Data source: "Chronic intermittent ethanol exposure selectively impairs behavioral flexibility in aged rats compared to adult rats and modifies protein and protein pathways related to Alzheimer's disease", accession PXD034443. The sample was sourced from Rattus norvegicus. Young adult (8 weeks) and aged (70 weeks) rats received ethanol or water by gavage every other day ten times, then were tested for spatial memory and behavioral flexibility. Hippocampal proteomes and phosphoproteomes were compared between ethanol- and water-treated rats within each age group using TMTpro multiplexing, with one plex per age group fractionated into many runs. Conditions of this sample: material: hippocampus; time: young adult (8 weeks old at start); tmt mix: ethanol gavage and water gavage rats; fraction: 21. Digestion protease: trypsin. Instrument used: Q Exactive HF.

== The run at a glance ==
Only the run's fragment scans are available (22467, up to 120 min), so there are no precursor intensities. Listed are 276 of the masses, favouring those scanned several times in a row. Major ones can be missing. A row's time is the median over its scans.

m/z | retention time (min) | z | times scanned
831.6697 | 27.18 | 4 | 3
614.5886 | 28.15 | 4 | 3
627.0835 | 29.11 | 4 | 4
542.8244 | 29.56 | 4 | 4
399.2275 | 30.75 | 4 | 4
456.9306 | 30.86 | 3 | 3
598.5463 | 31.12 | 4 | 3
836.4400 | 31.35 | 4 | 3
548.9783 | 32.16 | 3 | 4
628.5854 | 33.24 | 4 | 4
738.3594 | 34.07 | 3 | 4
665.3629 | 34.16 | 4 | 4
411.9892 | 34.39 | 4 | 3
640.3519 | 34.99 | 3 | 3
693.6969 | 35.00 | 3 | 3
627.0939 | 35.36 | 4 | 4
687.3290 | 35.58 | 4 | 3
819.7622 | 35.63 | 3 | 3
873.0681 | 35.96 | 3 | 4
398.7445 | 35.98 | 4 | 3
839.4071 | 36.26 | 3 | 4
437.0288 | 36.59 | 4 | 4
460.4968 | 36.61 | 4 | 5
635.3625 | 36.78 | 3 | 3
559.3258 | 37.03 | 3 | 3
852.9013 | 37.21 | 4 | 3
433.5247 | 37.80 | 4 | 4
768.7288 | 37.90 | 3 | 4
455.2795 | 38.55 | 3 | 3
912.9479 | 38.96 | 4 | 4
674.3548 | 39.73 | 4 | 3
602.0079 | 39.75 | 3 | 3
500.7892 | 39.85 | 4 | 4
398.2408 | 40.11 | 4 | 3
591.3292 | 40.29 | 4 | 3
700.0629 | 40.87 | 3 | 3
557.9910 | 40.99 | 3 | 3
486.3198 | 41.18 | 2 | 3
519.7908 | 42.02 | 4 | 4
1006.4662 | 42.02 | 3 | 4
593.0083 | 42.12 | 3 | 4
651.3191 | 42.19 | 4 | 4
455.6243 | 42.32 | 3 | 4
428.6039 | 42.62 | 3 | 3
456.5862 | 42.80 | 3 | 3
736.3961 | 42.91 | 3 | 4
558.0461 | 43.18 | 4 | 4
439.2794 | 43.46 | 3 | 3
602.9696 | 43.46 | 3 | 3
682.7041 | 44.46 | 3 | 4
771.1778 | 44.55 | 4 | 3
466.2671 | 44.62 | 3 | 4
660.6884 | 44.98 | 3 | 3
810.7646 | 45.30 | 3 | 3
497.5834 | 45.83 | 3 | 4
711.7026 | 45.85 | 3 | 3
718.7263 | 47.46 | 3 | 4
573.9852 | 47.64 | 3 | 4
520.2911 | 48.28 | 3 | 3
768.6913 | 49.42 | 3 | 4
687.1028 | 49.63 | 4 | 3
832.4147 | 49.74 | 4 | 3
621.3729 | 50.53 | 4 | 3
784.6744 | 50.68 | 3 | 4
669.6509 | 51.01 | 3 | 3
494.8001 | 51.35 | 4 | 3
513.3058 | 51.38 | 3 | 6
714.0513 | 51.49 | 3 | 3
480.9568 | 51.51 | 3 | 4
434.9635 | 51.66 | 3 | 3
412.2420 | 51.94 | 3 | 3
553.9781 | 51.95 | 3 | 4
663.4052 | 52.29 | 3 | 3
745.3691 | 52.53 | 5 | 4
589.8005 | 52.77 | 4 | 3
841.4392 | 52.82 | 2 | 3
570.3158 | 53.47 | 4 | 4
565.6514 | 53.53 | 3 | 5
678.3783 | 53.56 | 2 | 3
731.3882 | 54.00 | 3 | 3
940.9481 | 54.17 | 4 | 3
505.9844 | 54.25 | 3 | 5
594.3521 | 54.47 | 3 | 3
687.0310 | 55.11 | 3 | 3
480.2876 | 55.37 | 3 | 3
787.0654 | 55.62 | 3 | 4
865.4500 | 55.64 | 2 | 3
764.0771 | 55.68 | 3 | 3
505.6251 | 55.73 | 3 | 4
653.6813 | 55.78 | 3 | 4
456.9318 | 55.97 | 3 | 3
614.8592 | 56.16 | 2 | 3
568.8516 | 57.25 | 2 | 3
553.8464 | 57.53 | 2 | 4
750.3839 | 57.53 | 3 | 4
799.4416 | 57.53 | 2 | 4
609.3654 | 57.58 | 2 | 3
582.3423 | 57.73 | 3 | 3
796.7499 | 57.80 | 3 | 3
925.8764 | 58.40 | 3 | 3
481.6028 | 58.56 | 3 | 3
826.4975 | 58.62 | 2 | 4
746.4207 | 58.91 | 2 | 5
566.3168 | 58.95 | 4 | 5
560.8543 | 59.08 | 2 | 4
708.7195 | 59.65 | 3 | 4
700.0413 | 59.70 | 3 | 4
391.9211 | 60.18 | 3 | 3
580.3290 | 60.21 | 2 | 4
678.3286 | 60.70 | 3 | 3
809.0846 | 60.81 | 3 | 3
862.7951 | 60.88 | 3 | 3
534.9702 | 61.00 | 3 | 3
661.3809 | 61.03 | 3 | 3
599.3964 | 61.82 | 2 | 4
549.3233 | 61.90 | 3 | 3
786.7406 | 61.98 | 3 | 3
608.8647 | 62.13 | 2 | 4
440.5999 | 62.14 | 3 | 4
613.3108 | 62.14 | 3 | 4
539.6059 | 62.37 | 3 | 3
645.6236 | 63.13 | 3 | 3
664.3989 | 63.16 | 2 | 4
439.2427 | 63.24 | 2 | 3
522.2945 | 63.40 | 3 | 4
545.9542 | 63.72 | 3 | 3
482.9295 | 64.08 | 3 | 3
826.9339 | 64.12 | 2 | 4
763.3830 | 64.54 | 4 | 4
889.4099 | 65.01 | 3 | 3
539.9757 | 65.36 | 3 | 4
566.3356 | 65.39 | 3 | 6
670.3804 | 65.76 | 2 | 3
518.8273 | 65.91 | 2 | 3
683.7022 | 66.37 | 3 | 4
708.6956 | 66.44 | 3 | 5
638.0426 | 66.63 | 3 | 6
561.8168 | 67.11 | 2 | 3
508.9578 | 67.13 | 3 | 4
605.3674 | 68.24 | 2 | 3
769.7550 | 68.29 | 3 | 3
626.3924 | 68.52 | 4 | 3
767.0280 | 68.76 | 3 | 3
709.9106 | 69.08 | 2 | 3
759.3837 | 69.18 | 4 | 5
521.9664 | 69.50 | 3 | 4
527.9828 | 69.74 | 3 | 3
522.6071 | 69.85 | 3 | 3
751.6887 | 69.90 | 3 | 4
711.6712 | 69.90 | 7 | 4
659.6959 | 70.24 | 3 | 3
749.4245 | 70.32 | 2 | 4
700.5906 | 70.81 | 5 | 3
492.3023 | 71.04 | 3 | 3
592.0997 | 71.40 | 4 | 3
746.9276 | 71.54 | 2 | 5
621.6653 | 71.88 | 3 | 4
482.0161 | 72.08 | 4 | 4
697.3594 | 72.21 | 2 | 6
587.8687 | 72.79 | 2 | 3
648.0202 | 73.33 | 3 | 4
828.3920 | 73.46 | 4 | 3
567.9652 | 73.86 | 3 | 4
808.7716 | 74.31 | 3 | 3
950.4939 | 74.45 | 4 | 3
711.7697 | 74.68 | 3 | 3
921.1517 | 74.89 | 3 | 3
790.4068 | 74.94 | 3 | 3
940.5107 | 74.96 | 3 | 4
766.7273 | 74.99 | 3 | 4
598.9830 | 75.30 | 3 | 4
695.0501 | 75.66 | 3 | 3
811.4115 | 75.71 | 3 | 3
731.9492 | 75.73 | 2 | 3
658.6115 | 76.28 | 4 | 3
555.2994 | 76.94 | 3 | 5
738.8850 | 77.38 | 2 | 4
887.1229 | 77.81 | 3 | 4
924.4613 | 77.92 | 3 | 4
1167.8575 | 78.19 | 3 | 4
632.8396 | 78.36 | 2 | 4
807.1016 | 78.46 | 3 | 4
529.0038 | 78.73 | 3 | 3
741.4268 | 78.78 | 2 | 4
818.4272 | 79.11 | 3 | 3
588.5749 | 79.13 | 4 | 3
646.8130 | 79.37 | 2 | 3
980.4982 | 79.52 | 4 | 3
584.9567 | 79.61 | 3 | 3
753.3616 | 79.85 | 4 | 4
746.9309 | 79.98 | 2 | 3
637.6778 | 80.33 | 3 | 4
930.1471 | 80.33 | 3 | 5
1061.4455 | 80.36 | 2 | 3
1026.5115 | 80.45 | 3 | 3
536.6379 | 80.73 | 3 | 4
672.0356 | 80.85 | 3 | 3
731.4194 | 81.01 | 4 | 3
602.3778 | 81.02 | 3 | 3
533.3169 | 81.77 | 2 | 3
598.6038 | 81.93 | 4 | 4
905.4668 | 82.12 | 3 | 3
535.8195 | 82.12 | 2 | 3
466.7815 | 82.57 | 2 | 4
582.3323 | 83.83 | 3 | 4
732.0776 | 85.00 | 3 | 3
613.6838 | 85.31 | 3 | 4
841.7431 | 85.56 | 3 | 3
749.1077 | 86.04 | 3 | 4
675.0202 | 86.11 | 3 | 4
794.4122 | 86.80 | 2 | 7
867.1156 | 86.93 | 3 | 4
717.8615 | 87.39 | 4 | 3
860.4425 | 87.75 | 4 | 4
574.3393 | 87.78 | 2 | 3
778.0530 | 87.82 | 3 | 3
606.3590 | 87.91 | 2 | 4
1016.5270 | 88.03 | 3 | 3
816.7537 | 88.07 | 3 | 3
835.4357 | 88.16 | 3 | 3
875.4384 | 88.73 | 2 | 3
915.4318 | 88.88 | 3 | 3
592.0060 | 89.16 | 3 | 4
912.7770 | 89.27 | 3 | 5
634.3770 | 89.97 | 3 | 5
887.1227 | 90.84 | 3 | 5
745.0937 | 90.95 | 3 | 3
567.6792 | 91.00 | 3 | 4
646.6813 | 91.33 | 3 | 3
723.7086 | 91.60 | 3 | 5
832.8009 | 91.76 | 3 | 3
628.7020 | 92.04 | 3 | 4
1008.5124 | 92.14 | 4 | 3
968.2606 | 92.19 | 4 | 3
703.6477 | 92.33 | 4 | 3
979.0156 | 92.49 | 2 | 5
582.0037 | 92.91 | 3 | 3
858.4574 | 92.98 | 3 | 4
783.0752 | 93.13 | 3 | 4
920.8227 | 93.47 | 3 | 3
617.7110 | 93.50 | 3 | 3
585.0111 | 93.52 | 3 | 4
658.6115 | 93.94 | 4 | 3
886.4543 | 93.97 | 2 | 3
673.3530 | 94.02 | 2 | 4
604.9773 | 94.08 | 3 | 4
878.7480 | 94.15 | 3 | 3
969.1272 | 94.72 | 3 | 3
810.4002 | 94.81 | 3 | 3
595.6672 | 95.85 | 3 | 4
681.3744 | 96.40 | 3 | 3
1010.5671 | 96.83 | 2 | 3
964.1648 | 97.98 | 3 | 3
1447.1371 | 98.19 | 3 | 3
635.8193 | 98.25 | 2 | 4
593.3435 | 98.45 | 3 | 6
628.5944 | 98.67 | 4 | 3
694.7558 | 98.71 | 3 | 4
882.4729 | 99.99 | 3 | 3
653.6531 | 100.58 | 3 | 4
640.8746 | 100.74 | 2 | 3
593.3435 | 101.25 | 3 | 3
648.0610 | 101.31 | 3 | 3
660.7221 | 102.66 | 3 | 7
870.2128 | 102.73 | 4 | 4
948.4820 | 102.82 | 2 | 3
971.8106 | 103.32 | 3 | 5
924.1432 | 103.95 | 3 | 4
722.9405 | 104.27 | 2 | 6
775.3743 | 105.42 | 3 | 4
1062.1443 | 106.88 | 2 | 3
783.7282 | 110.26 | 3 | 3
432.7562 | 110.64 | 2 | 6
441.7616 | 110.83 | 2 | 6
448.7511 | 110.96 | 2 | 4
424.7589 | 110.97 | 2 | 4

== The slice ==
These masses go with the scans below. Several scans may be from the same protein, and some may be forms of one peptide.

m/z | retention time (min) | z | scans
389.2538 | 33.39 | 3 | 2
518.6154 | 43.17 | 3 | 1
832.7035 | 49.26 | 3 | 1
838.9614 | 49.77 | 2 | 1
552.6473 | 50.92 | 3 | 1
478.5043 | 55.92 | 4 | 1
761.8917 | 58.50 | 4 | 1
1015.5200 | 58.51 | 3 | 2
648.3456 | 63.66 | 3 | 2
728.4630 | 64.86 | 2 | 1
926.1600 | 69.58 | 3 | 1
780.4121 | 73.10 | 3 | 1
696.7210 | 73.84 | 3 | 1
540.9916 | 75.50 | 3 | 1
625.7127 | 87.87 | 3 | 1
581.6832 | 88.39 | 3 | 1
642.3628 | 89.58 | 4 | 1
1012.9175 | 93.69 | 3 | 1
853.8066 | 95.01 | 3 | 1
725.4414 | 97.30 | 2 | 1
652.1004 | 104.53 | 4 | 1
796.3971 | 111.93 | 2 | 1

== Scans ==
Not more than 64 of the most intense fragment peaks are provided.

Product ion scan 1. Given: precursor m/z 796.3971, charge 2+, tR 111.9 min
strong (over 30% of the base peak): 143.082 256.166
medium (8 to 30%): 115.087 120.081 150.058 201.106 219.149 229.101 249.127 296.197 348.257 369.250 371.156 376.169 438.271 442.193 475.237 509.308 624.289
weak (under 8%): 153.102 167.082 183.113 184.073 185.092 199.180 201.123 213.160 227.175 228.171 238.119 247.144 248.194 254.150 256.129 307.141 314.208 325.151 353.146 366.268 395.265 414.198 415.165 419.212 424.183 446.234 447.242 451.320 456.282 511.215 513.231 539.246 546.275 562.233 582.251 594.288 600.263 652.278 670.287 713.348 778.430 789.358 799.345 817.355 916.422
Assignments: no ion series assigned
Interpretation: unassigned

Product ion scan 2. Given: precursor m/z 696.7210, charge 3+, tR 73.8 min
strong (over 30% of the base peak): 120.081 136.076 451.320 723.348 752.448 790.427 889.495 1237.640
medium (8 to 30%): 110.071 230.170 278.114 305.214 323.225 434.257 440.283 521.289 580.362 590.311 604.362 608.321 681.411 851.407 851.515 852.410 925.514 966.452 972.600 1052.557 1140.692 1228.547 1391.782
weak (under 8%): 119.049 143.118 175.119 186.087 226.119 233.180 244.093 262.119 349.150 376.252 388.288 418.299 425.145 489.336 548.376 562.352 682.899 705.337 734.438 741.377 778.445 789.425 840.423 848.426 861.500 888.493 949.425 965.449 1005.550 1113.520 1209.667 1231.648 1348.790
Assignments: 136.076 -> immonium Y; 186.087 -> internal-NA; 278.114 -> internal-YN; 305.214 -> cleaved tag; 349.150 -> internal-YNA; 376.252 -> b1; 451.320 -> y1; 489.336 -> b2; 562.352 -> y2-H2O; 580.362 -> y2; 604.362 -> b3; 681.411 -> y3; 734.438 -> y4-H2O; 752.448 -> y4; 790.427 -> b5; 851.515 -> y5; 861.500 -> a6; 889.495 -> b6; 1052.557 -> b7; 1237.640 -> b9
Interpretation: [+304.2071]-ALDADVYNAVATEK[+304.2071]
Certainty: 99%
Other contenders: none
Protein: RNA ligase 1 (Q6AXM9)

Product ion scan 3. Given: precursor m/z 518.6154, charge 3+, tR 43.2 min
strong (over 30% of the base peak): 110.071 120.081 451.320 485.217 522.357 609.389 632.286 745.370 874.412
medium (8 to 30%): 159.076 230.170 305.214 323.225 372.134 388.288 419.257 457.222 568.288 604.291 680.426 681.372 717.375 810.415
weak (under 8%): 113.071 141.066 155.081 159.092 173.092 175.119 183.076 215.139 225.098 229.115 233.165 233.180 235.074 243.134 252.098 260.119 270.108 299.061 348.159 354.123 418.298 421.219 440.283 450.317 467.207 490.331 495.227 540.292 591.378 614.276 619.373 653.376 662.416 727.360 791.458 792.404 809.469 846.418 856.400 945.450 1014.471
Assignments: 110.071 -> immonium H; 120.081 -> immonium F; 141.066 -> internal-AS-H2O; 159.076 -> internal-AS; 215.139 -> internal-IE-CO; 225.098 -> b2; 235.074 -> internal-SM[+15.9949]; 243.134 -> internal-IE; 305.214 -> cleaved tag; 348.159 -> internal-SM[+15.9949]L; 354.123 -> b3-H2O; 372.134 -> b3; 421.219 -> b4-CH4SO; 451.320 -> y1; 457.222 -> a4; 467.207 -> b4-H2O; 485.217 -> b4; 495.227 -> internal-SM[+15.9949]LF; 522.357 -> y2; 568.288 -> b5-CH4SO; 591.378 -> y3-H2O; 604.291 -> a5; 609.389 -> y3; 614.276 -> b5-H2O; 632.286 -> b5; 662.416 -> y4-H2O; 680.426 -> y4; 681.372 -> b6-CH4SO; 717.375 -> a6; 727.360 -> b6-H2O; 745.370 -> b6; 791.458 -> y5-H2O; 809.469 -> y5; 810.415 -> b7-CH4SO; 846.418 -> a7; 856.400 -> b7-H2O; 874.412 -> b7; 945.450 -> b8; 1014.471 -> b9-H2O
Interpretation: HSM[+15.9949]LFIEASAK[+304.2071]
Certainty: 99%
Other contenders: none
Protein: Ras-related protein Rab-18 (Rab18, Q5EB77)

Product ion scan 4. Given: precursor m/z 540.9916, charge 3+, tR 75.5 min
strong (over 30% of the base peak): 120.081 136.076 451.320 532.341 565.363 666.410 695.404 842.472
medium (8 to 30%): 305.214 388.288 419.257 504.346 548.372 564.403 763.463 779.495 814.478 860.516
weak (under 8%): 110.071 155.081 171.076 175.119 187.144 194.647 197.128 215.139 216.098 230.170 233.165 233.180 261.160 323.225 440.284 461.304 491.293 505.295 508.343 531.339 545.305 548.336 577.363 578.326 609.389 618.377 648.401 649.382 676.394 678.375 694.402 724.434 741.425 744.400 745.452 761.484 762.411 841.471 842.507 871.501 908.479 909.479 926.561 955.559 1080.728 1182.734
Assignments: 120.081 -> immonium F; 136.076 -> immonium Y; 187.144 -> internal-LT-CO; 197.128 -> internal-LT-H2O; 215.139 -> internal-LT; 216.098 -> internal-TN; 233.165 -> internal-FL-CO; 261.160 -> internal-FL; 305.214 -> cleaved tag; 419.257 -> b1; 451.320 -> y1; 504.346 -> a2; 532.341 -> b2; 548.336 -> y2-NH3; 565.363 -> y2; 648.401 -> y3-H2O; 649.382 -> y3-NH3; 666.410 -> y3; 678.375 -> b3-NH3; 695.404 -> b3; 761.484 -> y4-H2O; 779.495 -> y4; 814.478 -> a4; 842.472 -> b4; 926.561 -> y5; 955.559 -> b5
Interpretation: [+304.2071]-NLYFLTNK[+304.2071]
Certainty: 99%
Other contenders: none
Protein: EFR3 homolog A (Efr3a, A0ABK0LXL3)

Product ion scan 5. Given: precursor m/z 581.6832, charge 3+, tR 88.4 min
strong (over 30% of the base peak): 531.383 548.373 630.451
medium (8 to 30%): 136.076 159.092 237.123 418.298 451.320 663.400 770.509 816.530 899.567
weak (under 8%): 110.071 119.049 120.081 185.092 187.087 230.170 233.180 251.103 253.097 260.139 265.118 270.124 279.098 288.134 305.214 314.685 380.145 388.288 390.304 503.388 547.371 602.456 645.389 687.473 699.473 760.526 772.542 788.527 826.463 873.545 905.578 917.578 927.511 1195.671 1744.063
Assignments: 136.076 -> immonium Y; 159.092 -> immonium W; 237.123 -> internal-TY-CO; 251.103 -> internal-YD-CO; 260.139 -> internal-WT-CO; 265.118 -> internal-TY; 270.124 -> internal-WT-H2O; 279.098 -> internal-YD; 288.134 -> internal-WT; 305.214 -> cleaved tag; 380.145 -> internal-TYD; 390.304 -> a1; 418.298 -> b1; 451.320 -> y1; 503.388 -> a2; 531.383 -> b2; 548.373 -> y2; 602.456 -> a3; 630.451 -> b3; 645.389 -> y3-H2O; 663.400 -> y3; 816.530 -> b4; 826.463 -> y4; 899.567 -> b5-H2O; 917.578 -> b5; 927.511 -> y5; 1195.671 -> b7
Interpretation: [+304.2071]-LLVWTYDPK[+304.2071]
Certainty: 99%
Other contenders: none
Protein: Tubulin gamma complex component 3 (Tubgcp3, A0A8I6GLP6)

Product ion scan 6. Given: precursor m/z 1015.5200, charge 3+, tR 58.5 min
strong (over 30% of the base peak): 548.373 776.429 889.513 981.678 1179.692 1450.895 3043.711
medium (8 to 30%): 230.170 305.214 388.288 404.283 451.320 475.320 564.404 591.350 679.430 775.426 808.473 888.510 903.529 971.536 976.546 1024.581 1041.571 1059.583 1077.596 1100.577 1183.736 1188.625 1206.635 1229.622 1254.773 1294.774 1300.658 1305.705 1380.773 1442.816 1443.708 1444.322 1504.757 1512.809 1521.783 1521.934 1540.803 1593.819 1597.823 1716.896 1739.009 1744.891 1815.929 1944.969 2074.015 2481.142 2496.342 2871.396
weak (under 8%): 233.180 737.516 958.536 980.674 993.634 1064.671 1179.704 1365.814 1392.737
Assignments: 305.214 -> cleaved tag; 451.320 -> y1; 564.404 -> y2; 679.430 -> y3; 737.516 -> b1; 808.473 -> y4; 971.536 -> y5; 993.634 -> b3; 1064.671 -> b4; 1100.577 -> y6; 1179.692 -> b5; 1229.622 -> y7; 1300.658 -> y8; 1380.773 -> b7; 1504.757 -> y10; 1512.809 -> a8; 1540.803 -> b8; 1597.823 -> b9; 1716.896 -> a10; 1744.891 -> b10; 1815.929 -> b11; 1944.969 -> b12; 2074.015 -> b13; 2481.142 -> b16
Interpretation: [+304.2071]-K[+304.2071]QQADSNC[+57.0215]GFAEEYEDLK[+304.2071]
Certainty: 99%
Other contenders: none
Protein: protein-tyrosine-phosphatase (Ptprj, A0A0G2JXZ9)

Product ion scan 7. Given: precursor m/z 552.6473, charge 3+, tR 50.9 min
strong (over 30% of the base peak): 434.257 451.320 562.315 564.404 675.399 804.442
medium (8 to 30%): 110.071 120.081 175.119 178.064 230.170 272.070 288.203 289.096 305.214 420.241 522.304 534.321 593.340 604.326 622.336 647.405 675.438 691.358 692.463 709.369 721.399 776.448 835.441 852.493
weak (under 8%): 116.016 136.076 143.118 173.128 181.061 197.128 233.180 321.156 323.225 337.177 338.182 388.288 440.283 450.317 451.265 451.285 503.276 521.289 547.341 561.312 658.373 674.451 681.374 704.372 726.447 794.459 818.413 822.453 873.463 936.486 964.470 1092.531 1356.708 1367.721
Assignments: 289.096 -> internal-C[+57.0215]Q; 305.214 -> cleaved tag; 434.257 -> b1; 451.320 -> y1; 534.321 -> a2; 562.315 -> b2; 564.404 -> y2; 647.405 -> a3; 658.373 -> b3-NH3; 674.451 -> y3-H2O; 675.399 -> b3; 675.438 -> y3-NH3; 692.463 -> y3; 776.448 -> a4; 804.442 -> b4; 852.493 -> y4; 964.470 -> b5; 1092.531 -> b6
Interpretation: [+304.2071]-EQLEC[+57.0215]QLK[+304.2071]
Certainty: 99%
Other contenders: none
Protein: Tax1-binding protein 1 homolog (Tax1bp1, Q66HA4)

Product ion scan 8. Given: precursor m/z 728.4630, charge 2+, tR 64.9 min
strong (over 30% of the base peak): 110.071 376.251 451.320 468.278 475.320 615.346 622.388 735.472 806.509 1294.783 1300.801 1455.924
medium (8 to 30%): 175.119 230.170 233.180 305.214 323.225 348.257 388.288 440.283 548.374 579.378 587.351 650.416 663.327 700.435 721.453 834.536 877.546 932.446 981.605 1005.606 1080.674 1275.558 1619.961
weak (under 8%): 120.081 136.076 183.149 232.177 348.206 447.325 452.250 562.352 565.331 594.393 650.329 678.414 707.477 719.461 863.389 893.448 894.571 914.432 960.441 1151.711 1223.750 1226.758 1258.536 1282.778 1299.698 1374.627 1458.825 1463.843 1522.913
Assignments: 120.081 -> immonium F; 305.214 -> cleaved tag; 348.257 -> a1; 376.251 -> b1; 447.325 -> a2; 451.320 -> y1; 475.320 -> b2; 562.352 -> y2-NH3; 579.378 -> y2; 594.393 -> a3; 622.388 -> b3; 650.416 -> y3; 707.477 -> a4; 719.461 -> parent-H2O²⁺; 721.453 -> y4; 735.472 -> b4; 806.509 -> b5; 834.536 -> y5; 877.546 -> b6; 981.605 -> y6; 1005.606 -> b7; 1080.674 -> y7; 1455.924 -> parent
Interpretation: [+304.2071]-AVFLAAQK[+304.2071]
Certainty: 99%
Other contenders: none
Protein: Large ribosomal subunit protein uL11m (Mrpl11, Q5XIE3)

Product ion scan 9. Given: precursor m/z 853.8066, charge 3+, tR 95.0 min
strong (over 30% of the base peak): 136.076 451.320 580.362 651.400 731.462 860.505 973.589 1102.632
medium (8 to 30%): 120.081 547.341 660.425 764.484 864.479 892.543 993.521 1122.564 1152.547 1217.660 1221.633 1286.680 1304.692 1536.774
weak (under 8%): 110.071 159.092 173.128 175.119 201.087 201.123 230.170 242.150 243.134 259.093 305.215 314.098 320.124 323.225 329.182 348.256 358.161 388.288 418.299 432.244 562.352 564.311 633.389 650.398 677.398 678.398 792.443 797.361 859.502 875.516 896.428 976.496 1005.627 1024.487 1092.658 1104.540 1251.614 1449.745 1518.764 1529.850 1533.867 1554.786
Assignments: 136.076 -> immonium Y; 173.128 -> internal-SL-CO; 201.087 -> internal-AE; 201.123 -> internal-SL; 242.150 -> internal-LQ; 243.134 -> internal-EL; 305.215 -> cleaved tag; 329.182 -> internal-SLQ; 358.161 -> internal-LED; 418.299 -> b1; 451.320 -> y1; 547.341 -> b2; 562.352 -> y2-H2O; 580.362 -> y2; 633.389 -> y3-H2O; 651.400 -> y3; 660.425 -> b3; 731.462 -> b4; 764.484 -> y4; 860.505 -> b5; 875.516 -> y5-NH3; 892.543 -> y5; 973.589 -> b6; 1005.627 -> y6; 1092.658 -> y7; 1102.632 -> b7; 1217.660 -> b8; 1286.680 -> b9-H2O; 1304.692 -> b9; 1449.745 -> b10-H2O; 1536.774 -> b11-H2O; 1554.786 -> b11
Interpretation: [+304.2071]-LELAELEDSYSLQLAEK[+304.2071]
Certainty: 99%
Other contenders: none
Protein: Tax1-binding protein 1 homolog (Tax1bp1, Q66HA4)

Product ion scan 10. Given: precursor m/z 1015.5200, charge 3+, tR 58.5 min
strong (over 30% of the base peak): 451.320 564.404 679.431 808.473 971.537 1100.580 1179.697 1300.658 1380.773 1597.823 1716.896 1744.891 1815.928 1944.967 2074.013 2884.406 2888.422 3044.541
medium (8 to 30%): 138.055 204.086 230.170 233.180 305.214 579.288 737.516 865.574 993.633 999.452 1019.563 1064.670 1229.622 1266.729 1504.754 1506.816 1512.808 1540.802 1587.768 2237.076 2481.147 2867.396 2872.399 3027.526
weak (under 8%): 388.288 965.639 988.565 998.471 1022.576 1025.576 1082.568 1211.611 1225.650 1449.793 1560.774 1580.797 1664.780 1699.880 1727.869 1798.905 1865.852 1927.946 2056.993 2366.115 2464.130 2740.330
The same precursor as scan 6 and at about the same time. The peaks in common include scan 6's y2, y3, y4, y5, y6, y7, y8 and y10.
Assignments: 305.214 -> cleaved tag; 451.320 -> y1; 564.404 -> y2; 679.431 -> y3; 737.516 -> b1; 808.473 -> y4; 865.574 -> b2; 965.639 -> a3; 971.537 -> y5; 993.633 -> b3; 1064.670 -> b4; 1082.568 -> y6-H2O; 1100.580 -> y6; 1179.697 -> b5; 1211.611 -> y7-H2O; 1229.622 -> y7; 1266.729 -> b6; 1300.658 -> y8; 1380.773 -> b7; 1504.754 -> y10; 1512.808 -> a8; 1540.802 -> b8; 1580.797 -> b9-NH3; 1597.823 -> b9; 1664.780 -> y11; 1716.896 -> a10; 1727.869 -> b10-NH3; 1744.891 -> b10; 1798.905 -> b11-NH3; 1815.928 -> b11; 1865.852 -> y13; 1927.946 -> b12-NH3; 1944.967 -> b12; 2056.993 -> b13-NH3; 2074.013 -> b13; 2237.076 -> b14; 2366.115 -> b15; 2464.130 -> b16-NH3; 2481.147 -> b16; 3044.541 -> parent
Interpretation: [+304.2071]-K[+304.2071]QQADSNC[+57.0215]GFAEEYEDLK[+304.2071]
Certainty: 99%
Other contenders: none
Protein: protein-tyrosine-phosphatase (Ptprj, A0A0G2JXZ9)

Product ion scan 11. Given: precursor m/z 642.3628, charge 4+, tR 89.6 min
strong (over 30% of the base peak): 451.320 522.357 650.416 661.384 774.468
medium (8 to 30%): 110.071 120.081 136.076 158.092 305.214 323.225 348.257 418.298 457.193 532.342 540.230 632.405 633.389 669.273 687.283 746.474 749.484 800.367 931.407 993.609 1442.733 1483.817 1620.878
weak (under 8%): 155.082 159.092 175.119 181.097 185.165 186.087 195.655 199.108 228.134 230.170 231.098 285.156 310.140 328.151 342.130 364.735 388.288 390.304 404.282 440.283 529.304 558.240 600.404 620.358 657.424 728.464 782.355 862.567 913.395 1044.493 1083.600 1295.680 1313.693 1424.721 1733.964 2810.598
Assignments: 181.097 -> internal-PT-H2O; 199.108 -> internal-PT; 228.134 -> internal-VQ; 231.098 -> internal-TE; 305.214 -> cleaved tag; 310.140 -> internal-PTE-H2O; 328.151 -> internal-PTE; 390.304 -> a1; 418.298 -> b1; 451.320 -> y1; 457.193 -> internal-PTEE; 522.357 -> y2; 532.342 -> b2; 558.240 -> internal-PTEET; 632.405 -> y3-H2O; 633.389 -> a3; 650.416 -> y3; 661.384 -> b3; 687.283 -> internal-PTEETE; 746.474 -> a4; 749.484 -> y4; 774.468 -> b4; 862.567 -> y5; 993.609 -> y6; 1083.600 -> b7-H2O; 1313.693 -> b9-H2O; 1442.733 -> b10-H2O
Interpretation: [+304.2071]-INELPTEETEIMIVQAK[+304.2071]
Certainty: 99%
Other contenders: none
Protein: Bromodomain containing 4 (Brd4, D3ZGX8)

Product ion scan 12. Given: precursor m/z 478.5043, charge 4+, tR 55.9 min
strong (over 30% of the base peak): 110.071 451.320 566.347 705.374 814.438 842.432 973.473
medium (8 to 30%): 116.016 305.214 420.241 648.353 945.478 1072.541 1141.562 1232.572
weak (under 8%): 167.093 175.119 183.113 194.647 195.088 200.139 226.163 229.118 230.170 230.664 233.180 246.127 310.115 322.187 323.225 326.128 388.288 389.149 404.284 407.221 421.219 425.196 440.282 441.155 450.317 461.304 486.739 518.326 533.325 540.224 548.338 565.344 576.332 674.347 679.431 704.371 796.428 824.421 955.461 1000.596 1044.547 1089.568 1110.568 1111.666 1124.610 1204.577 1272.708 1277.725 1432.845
Assignments: 110.071 -> immonium H; 167.093 -> internal-GH-CO; 195.088 -> internal-GH; 226.163 -> y1²⁺; 229.118 -> internal-ID; 305.214 -> cleaved tag; 310.115 -> internal-DGH; 326.128 -> internal-GHM; 389.149 -> internal-C[+57.0215]LD; 420.241 -> b1; 425.196 -> internal-GHMV; 441.155 -> internal-DGHM; 451.320 -> y1; 533.325 -> b2; 548.338 -> y2-H2O; 566.347 -> y2; 648.353 -> b3; 679.431 -> y3; 705.374 -> b4; 814.438 -> a5; 824.421 -> b5-H2O; 842.432 -> b5; 945.478 -> a6; 955.461 -> b6-H2O; 973.473 -> b6; 1044.547 -> a7; 1072.541 -> b7; 1204.577 -> a8; 1232.572 -> b8
Interpretation: [+304.2071]-DIDGHMVC[+57.0215]LDK[+304.2071]
Certainty: 99%
Other contenders: none
Protein: Phospholipid hydroperoxide glutathione peroxidase (Gpx4, P36970)

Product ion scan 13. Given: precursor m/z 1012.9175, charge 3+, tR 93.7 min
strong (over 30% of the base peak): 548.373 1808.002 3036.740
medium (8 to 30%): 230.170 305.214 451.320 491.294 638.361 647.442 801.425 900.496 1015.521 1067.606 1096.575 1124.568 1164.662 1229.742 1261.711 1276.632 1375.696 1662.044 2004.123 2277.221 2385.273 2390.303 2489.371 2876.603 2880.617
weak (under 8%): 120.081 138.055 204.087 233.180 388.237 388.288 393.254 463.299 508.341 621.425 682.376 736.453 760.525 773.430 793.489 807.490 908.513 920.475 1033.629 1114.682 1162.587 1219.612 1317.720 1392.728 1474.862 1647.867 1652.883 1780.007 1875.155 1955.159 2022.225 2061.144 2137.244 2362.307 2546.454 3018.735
Assignments: 120.081 -> immonium F; 305.214 -> cleaved tag; 451.320 -> y1; 463.299 -> a1; 491.294 -> b1; 548.373 -> y2; 638.361 -> b2; 647.442 -> y3; 760.525 -> y4; 773.430 -> a3; 801.425 -> b3; 900.496 -> b4; 1015.521 -> b5; 1033.629 -> y7; 1114.682 -> y8-H2O; 1162.587 -> b6; 1219.612 -> b7; 1229.742 -> y9; 1276.632 -> b8; 1375.696 -> b9; 1662.044 -> y10; 1780.007 -> a10; 1808.002 -> b10; 1875.155 -> y13; 2004.123 -> b12; 2022.225 -> y14; 2061.144 -> b13; 2137.244 -> y15; 2277.221 -> b15; 2362.307 -> a16; 2390.303 -> b16; 2489.371 -> b17; 2546.454 -> y18; 3036.740 -> parent
Interpretation: [+304.2071]-WFYVDFGGVK[+304.2071]PVGSELVPK[+304.2071]
Certainty: 99%
Other contenders: none
Protein: Electrogenic aspartate/glutamate antiporter SLC25A13, mitochondrial (Slc25a13, F1LZW6)

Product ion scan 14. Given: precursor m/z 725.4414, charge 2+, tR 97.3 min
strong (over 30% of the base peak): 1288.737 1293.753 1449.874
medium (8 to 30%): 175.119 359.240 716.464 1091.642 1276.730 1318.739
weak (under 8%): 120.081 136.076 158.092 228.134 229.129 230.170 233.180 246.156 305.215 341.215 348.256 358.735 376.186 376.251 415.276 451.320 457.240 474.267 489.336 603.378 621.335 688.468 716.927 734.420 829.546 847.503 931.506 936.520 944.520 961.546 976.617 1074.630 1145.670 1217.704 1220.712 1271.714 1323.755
Assignments: 120.081 -> immonium F; 158.092 -> y1-NH3; 175.119 -> y1; 229.129 -> y2-NH3; 246.156 -> y2; 305.215 -> cleaved tag; 348.256 -> a1; 359.240 -> y3; 376.186 -> internal-LFD; 376.251 -> b1; 457.240 -> y4-NH3; 474.267 -> y4; 489.336 -> b2; 603.378 -> b3; 621.335 -> y5; 688.468 -> a4; 716.464 -> b4; 716.927 -> parent-NH3²⁺; 734.420 -> y6; 829.546 -> b5; 847.503 -> y7; 944.520 -> y8-NH3; 961.546 -> y8; 976.617 -> b6; 1074.630 -> y9; 1091.642 -> b7; 1449.874 -> parent
Interpretation: [+304.2071]-AINLLFDIAR
Certainty: 99%
Other contenders: none
Protein: Zyg-11 related, cell cycle regulator (Zer1, A0ABK0LLN4)

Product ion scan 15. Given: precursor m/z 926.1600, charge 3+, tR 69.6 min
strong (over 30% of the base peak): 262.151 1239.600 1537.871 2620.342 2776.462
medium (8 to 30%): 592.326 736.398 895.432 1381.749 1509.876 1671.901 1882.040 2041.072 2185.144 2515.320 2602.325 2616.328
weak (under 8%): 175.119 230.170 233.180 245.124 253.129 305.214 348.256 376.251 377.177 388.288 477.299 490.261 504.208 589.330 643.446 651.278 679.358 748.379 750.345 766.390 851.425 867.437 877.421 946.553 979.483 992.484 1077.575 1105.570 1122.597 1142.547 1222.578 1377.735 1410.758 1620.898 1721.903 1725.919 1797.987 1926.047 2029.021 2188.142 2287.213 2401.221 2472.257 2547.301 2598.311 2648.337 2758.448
Assignments: 175.119 -> y1; 245.124 -> y2-NH3; 262.151 -> y2; 305.214 -> cleaved tag; 348.256 -> a1; 376.251 -> b1; 377.177 -> y3; 477.299 -> b2; 490.261 -> y4; 504.208 -> internal-PYQD; 589.330 -> y5; 592.326 -> b3; 643.446 -> internal-PLK[+304.2071]; 651.278 -> internal-PYQDF; 679.358 -> b4; 736.398 -> y6; 748.379 -> b5-H2O; 750.345 -> internal-PYQDFV; 766.390 -> b5; 851.425 -> y7; 867.437 -> a6; 877.421 -> b6-H2O; 895.432 -> b6; 979.483 -> y8; 992.484 -> b7; 1077.575 -> a8; 1105.570 -> b8; 1142.547 -> y9; 1222.578 -> y10-NH3; 1239.600 -> y10; 1509.876 -> a9; 1537.871 -> b9; 1671.901 -> y11; 1797.987 -> b11; 1882.040 -> y13; 1926.047 -> b12; 2041.072 -> b13; 2185.144 -> y16; 2188.142 -> b14; 2287.213 -> b15; 2401.221 -> y18; 2515.320 -> b17; 2776.462 -> parent
Interpretation: [+304.2071]-ATDSSEPLK[+304.2071]PYQDFVIDSR
Certainty: 99%
Other contenders: none
Protein: CCA tRNA nucleotidyltransferase 1, mitochondrial (Trnt1, Q4VBH2)

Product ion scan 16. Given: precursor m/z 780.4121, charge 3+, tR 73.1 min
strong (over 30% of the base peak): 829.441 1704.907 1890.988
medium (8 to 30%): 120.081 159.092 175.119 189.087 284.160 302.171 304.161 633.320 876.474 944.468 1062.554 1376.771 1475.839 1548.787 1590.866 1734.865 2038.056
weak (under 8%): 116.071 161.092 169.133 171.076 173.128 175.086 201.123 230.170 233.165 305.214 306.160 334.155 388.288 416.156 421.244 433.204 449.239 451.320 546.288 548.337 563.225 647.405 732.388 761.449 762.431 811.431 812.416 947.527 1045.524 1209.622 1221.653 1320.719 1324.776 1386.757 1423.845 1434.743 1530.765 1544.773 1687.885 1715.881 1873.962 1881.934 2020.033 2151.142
Assignments: 120.081 -> immonium F; 159.092 -> immonium W; 161.092 -> a2; 171.076 -> b2-H2O; 173.128 -> internal-SI-CO; 175.119 -> y1; 189.087 -> b2; 201.123 -> internal-SI; 284.160 -> b3-H2O; 302.171 -> b3; 304.161 -> y2; 305.214 -> cleaved tag; 306.160 -> internal-FW-CO; 334.155 -> internal-FW; 416.156 -> internal-WND; 421.244 -> a4; 433.204 -> y3; 449.239 -> b4; 546.288 -> y4; 548.337 -> internal-K[+304.2071]D; 563.225 -> internal-FWND; 633.320 -> y5; 647.405 -> internal-DVK[+304.2071]; 732.388 -> y6; 761.449 -> internal-NDVK[+304.2071]; 762.431 -> internal-DVK[+304.2071]D; 811.431 -> y7-H2O; 812.416 -> y7-NH3; 829.441 -> y7; 944.468 -> y8; 1376.771 -> y9; 1475.839 -> y10; 1590.866 -> y11; 1687.885 -> y12-NH3; 1704.907 -> y12; 1873.962 -> y13-NH3; 1890.988 -> y13; 2020.033 -> y14-H2O; 2038.056 -> y14; 2151.142 -> y15
Interpretation: TSIFWNDVK[+304.2071]DPVSIEER
Certainty: 99%
Other contenders: none
Protein: Eukaryotic translation initiation factor 3 subunit B (Eif3b, Q4G061)

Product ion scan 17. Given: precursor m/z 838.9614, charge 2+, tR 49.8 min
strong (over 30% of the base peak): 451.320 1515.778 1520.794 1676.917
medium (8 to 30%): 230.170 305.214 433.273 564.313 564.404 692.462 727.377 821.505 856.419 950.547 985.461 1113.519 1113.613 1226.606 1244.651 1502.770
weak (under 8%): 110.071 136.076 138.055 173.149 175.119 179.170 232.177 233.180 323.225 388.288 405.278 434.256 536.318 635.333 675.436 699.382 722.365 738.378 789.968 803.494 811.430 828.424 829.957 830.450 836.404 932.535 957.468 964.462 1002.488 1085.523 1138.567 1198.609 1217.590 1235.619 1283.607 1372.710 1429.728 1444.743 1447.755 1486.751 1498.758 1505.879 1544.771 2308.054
Assignments: 136.076 -> immonium Y; 305.214 -> cleaved tag; 405.278 -> a1; 433.273 -> b1; 451.320 -> y1; 536.318 -> a2; 564.313 -> b2; 564.404 -> y2; 675.436 -> y3-NH3; 692.462 -> y3; 699.382 -> a3; 727.377 -> b3; 803.494 -> y4-H2O; 821.505 -> y4; 828.424 -> a4; 829.957 -> parent-H2O²⁺; 830.450 -> parent-NH3²⁺; 856.419 -> b4; 932.535 -> y5-H2O; 950.547 -> y5; 957.468 -> a5; 985.461 -> b5; 1085.523 -> a6; 1113.519 -> b6; 1113.613 -> y6; 1198.609 -> a7; 1226.606 -> b7; 1244.651 -> y7; 1676.917 -> parent
Interpretation: [+304.2071]-QMYEEQIK[+304.2071]
Certainty: 99%
Other contenders: none
Protein: Rho GTPase activating protein 25 (Arhgap25, A0A8I6A5M6)

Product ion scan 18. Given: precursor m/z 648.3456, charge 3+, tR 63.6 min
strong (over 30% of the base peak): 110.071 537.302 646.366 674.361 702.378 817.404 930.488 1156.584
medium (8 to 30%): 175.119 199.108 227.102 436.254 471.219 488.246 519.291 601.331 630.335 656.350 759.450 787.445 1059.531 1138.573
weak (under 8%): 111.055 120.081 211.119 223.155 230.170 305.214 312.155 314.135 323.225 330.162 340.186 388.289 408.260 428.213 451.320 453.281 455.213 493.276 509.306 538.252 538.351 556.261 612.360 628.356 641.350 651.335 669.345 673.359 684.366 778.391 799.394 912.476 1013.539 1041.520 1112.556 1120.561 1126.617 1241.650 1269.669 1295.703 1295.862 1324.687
Assignments: 110.071 -> immonium H; 175.119 -> y1; 199.108 -> internal-PE-CO; 227.102 -> internal-PE; 305.214 -> cleaved tag; 314.135 -> internal-PSE; 340.186 -> internal-LPE; 408.260 -> a1; 436.254 -> b1; 455.213 -> internal-PELD; 471.219 -> y4-NH3; 488.246 -> y4; 509.306 -> a2; 519.291 -> b2-H2O; 537.302 -> b2; 556.261 -> internal-PELDT; 601.331 -> y5; 646.366 -> a3; 656.350 -> b3-H2O; 669.345 -> internal-PELDTL; 674.361 -> b3; 684.366 -> y6-H2O; 702.378 -> y6; 759.450 -> a4; 787.445 -> b4; 799.394 -> y7-H2O; 817.404 -> y7; 912.476 -> y8-H2O; 930.488 -> y8; 1013.539 -> b6; 1041.520 -> y9-H2O; 1059.531 -> y9; 1126.617 -> b7; 1138.573 -> y10-H2O; 1156.584 -> y10; 1241.650 -> b8; 1269.669 -> y11; 1324.687 -> b9-H2O
Interpretation: [+304.2071]-MTHLPELDTLPSER
Certainty: 99%
Other contenders: none
Protein: SEC24 homolog B, COPII coat complex component (Sec24b, A0ABK0LR69)

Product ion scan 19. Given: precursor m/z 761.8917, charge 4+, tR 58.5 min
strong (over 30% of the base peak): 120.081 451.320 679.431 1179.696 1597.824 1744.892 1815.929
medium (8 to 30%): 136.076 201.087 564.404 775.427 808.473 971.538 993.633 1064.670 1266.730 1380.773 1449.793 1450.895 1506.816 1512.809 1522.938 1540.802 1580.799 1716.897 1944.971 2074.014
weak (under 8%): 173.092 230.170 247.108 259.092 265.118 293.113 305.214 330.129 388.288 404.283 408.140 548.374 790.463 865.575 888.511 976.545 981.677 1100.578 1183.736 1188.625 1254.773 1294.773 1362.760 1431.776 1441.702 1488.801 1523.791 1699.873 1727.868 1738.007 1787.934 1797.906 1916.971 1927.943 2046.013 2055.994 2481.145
The same neutral mass as scan 6, in a different charge state and at about the same time. Recurring here: that scan's b13, b16, y1, y2, y3, y4, y5 and y6.
Assignments: 120.081 -> immonium F; 136.076 -> immonium Y; 173.092 -> internal-AE-CO; 201.087 -> internal-AE; 259.092 -> internal-EE; 265.118 -> internal-EY-CO; 293.113 -> internal-EY; 305.214 -> cleaved tag; 330.129 -> internal-AEE; 408.140 -> internal-YED; 451.320 -> y1; 564.404 -> y2; 679.431 -> y3; 790.463 -> y4-H2O; 808.473 -> y4; 865.575 -> b2; 971.538 -> y5; 993.633 -> b3; 1064.670 -> b4; 1100.578 -> y6; 1179.696 -> b5; 1266.730 -> b6; 1362.760 -> b7-H2O; 1380.773 -> b7; 1512.809 -> a8; 1540.802 -> b8; 1580.799 -> b9-NH3; 1597.824 -> b9; 1716.897 -> a10; 1727.868 -> b10-NH3; 1744.892 -> b10; 1787.934 -> a11; 1797.906 -> b11-H2O; 1815.929 -> b11; 1916.971 -> a12; 1927.943 -> b12-NH3; 1944.971 -> b12; 2046.013 -> a13; 2055.994 -> b13-H2O; 2074.014 -> b13; 2481.145 -> b16
Interpretation: [+304.2071]-K[+304.2071]QQADSNC[+57.0215]GFAEEYEDLK[+304.2071]
Certainty: 99%
Other contenders: none
Protein: protein-tyrosine-phosphatase (Ptprj, A0A0G2JXZ9)

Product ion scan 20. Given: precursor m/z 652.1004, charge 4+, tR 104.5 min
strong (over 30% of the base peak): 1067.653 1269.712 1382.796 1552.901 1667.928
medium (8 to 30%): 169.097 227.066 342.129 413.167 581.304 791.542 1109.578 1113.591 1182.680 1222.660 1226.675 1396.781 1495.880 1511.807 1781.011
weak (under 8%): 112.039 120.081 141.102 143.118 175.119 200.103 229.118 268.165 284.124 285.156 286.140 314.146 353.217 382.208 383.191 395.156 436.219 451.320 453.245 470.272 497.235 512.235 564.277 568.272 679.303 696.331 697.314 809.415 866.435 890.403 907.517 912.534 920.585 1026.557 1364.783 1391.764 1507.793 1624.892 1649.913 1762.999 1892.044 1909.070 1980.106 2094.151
Assignments: 120.081 -> immonium F; 141.102 -> internal-PA-CO; 169.097 -> internal-PA; 175.119 -> y1; 200.103 -> internal-AQ; 227.066 -> b2-H2O; 229.118 -> internal-LD; 268.165 -> internal-PAV; 284.124 -> internal-DPA; 285.156 -> internal-AVN; 286.140 -> internal-LDG; 314.146 -> internal-NAQ; 342.129 -> b3; 382.208 -> internal-PAVN; 383.191 -> internal-DPAV; 395.156 -> b4-H2O; 413.167 -> b4; 453.245 -> internal-PAVNA; 512.235 -> b5; 581.304 -> internal-PAVNAQ; 679.303 -> b7-H2O; 697.314 -> b7; 791.542 -> y4; 920.585 -> y5; 1067.653 -> y6; 1182.680 -> y7; 1269.712 -> y8; 1364.783 -> y9-H2O; 1382.796 -> y9; 1495.880 -> y10; 1552.901 -> y11; 1649.913 -> y12-H2O; 1667.928 -> y12; 1762.999 -> y13-H2O; 1781.011 -> y13; 1892.044 -> y14-NH3; 1909.070 -> y14; 1980.106 -> y15; 2094.151 -> y16
Interpretation: [+42.0106]-SDPAVNAQLDGIISDFEALK[+304.2071]R
Certainty: 99%
Other contenders: none
Protein: Septin-9 (Septin9, A6HL12)

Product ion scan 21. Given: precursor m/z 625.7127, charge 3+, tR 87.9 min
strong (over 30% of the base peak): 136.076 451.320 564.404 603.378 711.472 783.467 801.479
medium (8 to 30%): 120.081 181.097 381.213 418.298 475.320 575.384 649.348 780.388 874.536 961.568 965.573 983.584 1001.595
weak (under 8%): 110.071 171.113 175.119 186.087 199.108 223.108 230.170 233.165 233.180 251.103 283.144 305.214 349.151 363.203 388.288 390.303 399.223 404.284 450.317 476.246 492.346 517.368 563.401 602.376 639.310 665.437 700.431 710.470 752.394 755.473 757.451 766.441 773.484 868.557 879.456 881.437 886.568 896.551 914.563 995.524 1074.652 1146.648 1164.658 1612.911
Assignments: 120.081 -> immonium F; 136.076 -> immonium Y; 171.113 -> internal-PT-CO; 181.097 -> internal-PT-H2O; 186.087 -> internal-GQ; 199.108 -> internal-PT; 223.108 -> internal-SY-CO; 251.103 -> internal-SY; 305.214 -> cleaved tag; 390.303 -> a1; 399.223 -> internal-PTIS; 418.298 -> b1; 451.320 -> y1; 475.320 -> b2; 564.404 -> y2; 575.384 -> a3; 603.378 -> b3; 700.431 -> b4; 711.472 -> y3; 773.484 -> a5; 783.467 -> b5-H2O; 801.479 -> b5; 874.536 -> y4; 886.568 -> a6; 896.551 -> b6-H2O; 914.563 -> b6; 961.568 -> y5; 983.584 -> b7-H2O; 1001.595 -> b7; 1074.652 -> y6; 1146.648 -> b8-H2O; 1164.658 -> b8
Interpretation: [+304.2071]-IGQPTISYFLK[+304.2071]
Certainty: 99%
Other contenders: none
Protein: Large ribosomal subunit protein uL11m (Mrpl11, Q5XIE3)

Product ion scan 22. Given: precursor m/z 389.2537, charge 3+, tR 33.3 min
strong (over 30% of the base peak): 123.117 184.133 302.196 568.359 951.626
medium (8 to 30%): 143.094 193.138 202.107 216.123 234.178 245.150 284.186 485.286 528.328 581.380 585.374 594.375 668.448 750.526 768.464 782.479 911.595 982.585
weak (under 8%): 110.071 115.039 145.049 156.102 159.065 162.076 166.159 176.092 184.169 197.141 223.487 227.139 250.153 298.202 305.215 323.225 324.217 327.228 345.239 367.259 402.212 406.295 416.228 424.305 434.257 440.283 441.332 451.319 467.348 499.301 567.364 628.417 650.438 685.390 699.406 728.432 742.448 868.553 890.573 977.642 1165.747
Assignments: no ion series assigned
Interpretation: unknown

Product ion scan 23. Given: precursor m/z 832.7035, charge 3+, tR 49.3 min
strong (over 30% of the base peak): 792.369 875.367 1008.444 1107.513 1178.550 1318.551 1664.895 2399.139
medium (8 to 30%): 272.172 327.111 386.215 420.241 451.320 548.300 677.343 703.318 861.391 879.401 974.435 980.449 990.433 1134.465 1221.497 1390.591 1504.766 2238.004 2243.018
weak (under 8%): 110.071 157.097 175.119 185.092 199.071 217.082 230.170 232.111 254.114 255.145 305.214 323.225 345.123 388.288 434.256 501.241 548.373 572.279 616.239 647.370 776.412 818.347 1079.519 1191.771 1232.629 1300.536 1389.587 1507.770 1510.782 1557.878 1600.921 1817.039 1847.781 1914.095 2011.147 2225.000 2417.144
Assignments: 157.097 -> internal-VG; 175.119 -> y1; 185.092 -> internal-PS; 199.071 -> internal-SE-H2O; 217.082 -> internal-SE; 255.145 -> y2-NH3; 272.172 -> y2; 305.214 -> cleaved tag; 327.111 -> internal-PSC[+57.0215]-H2O; 345.123 -> internal-PSC[+57.0215]; 386.215 -> y3; 420.241 -> b1; 501.241 -> y4; 548.300 -> b2; 572.279 -> y5; 616.239 -> internal-PSC[+57.0215]VGD; 677.343 -> b3; 703.318 -> y6; 792.369 -> b4; 818.347 -> y7; 861.391 -> b5-H2O; 875.367 -> y8; 879.401 -> b5; 974.435 -> y9; 980.449 -> a6; 990.433 -> b6-H2O; 1008.444 -> b6; 1079.519 -> a7; 1107.513 -> b7; 1134.465 -> y10; 1178.550 -> b8; 1221.497 -> y11; 1300.536 -> y12-H2O; 1318.551 -> y12; 1389.587 -> y13
Interpretation: [+304.2071]-N[+0.9840]QEDSEVAPSC[+57.0215]VGDMADNPR
Certainty: 99%
Other contenders: none
Protein: Septin-9 (Septin9, A6HL12)

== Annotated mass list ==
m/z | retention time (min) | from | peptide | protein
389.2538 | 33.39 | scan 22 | unlabelled | -
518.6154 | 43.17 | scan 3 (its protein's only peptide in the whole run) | HSM[+15.9949]LFIEASAK[+304.2071] | Rab18 (rests on one peptide)
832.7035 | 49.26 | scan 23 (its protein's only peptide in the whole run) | [+304.2071]-N[+0.9840]QEDSEVAPSC[+57.0215]VGDMADNPR | Septin9 (rests on one peptide)
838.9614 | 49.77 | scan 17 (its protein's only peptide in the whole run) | [+304.2071]-QMYEEQIK[+304.2071] | Arhgap25 (rests on one peptide)
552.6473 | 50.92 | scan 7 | [+304.2071]-EQLEC[+57.0215]QLK[+304.2071] | Tax1bp1
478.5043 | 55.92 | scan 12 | [+304.2071]-DIDGHMVC[+57.0215]LDK[+304.2071] | Gpx4
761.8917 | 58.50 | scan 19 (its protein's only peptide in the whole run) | [+304.2071]-K[+304.2071]QQADSNC[+57.0215]GFAEEYEDLK[+304.2071] | Ptprj (rests on one peptide)
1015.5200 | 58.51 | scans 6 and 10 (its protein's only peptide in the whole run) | [+304.2071]-K[+304.2071]QQADSNC[+57.0215]GFAEEYEDLK[+304.2071] | Ptprj (rests on one peptide)
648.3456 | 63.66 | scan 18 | [+304.2071]-MTHLPELDTLPSER | Sec24b
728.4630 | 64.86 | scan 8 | [+304.2071]-AVFLAAQK[+304.2071] | Mrpl11
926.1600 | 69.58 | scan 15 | [+304.2071]-ATDSSEPLK[+304.2071]PYQDFVIDSR | Trnt1
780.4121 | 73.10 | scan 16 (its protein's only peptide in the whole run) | TSIFWNDVK[+304.2071]DPVSIEER | Eif3b (rests on one peptide)
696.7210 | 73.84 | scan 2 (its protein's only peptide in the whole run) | [+304.2071]-ALDADVYNAVATEK[+304.2071] | RNA ligase 1 (Q6AXM9) (rests on one peptide)
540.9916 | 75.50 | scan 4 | [+304.2071]-NLYFLTNK[+304.2071] | Efr3a
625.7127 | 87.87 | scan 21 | [+304.2071]-IGQPTISYFLK[+304.2071] | Mrpl11
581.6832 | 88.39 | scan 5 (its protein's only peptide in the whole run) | [+304.2071]-LLVWTYDPK[+304.2071] | Tubgcp3 (rests on one peptide)
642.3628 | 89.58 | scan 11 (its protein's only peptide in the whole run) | [+304.2071]-INELPTEETEIMIVQAK[+304.2071] | Brd4 (rests on one peptide)
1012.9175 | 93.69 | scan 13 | [+304.2071]-WFYVDFGGVK[+304.2071]PVGSELVPK[+304.2071] | Slc25a13
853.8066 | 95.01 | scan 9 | [+304.2071]-LELAELEDSYSLQLAEK[+304.2071] | Tax1bp1
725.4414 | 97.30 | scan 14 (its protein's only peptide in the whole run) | [+304.2071]-AINLLFDIAR | Zer1 (rests on one peptide)
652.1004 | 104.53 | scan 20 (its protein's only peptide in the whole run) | [+42.0106]-SDPAVNAQLDGIISDFEALK[+304.2071]R | Septin9 (rests on one peptide)
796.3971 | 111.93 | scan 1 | unlabelled | -

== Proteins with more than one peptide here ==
- Scans 7 and 9: 2 peptides of Tax1-binding protein 1 homolog (Tax1bp1, Q66HA4). These scans cover residues 267-274 and 579-595 of its 813 residues.
- Scans 8 and 21: 2 peptides of Large ribosomal subunit protein uL11m (Mrpl11, Q5XIE3). These scans cover residues 82-92 and 172-179 of its 203 residues.
- Scans 20 and 23: 2 peptides of Septin-9 (Septin9, A6HL12). These scans cover residues 2-22 and 229-248 of its 576 residues.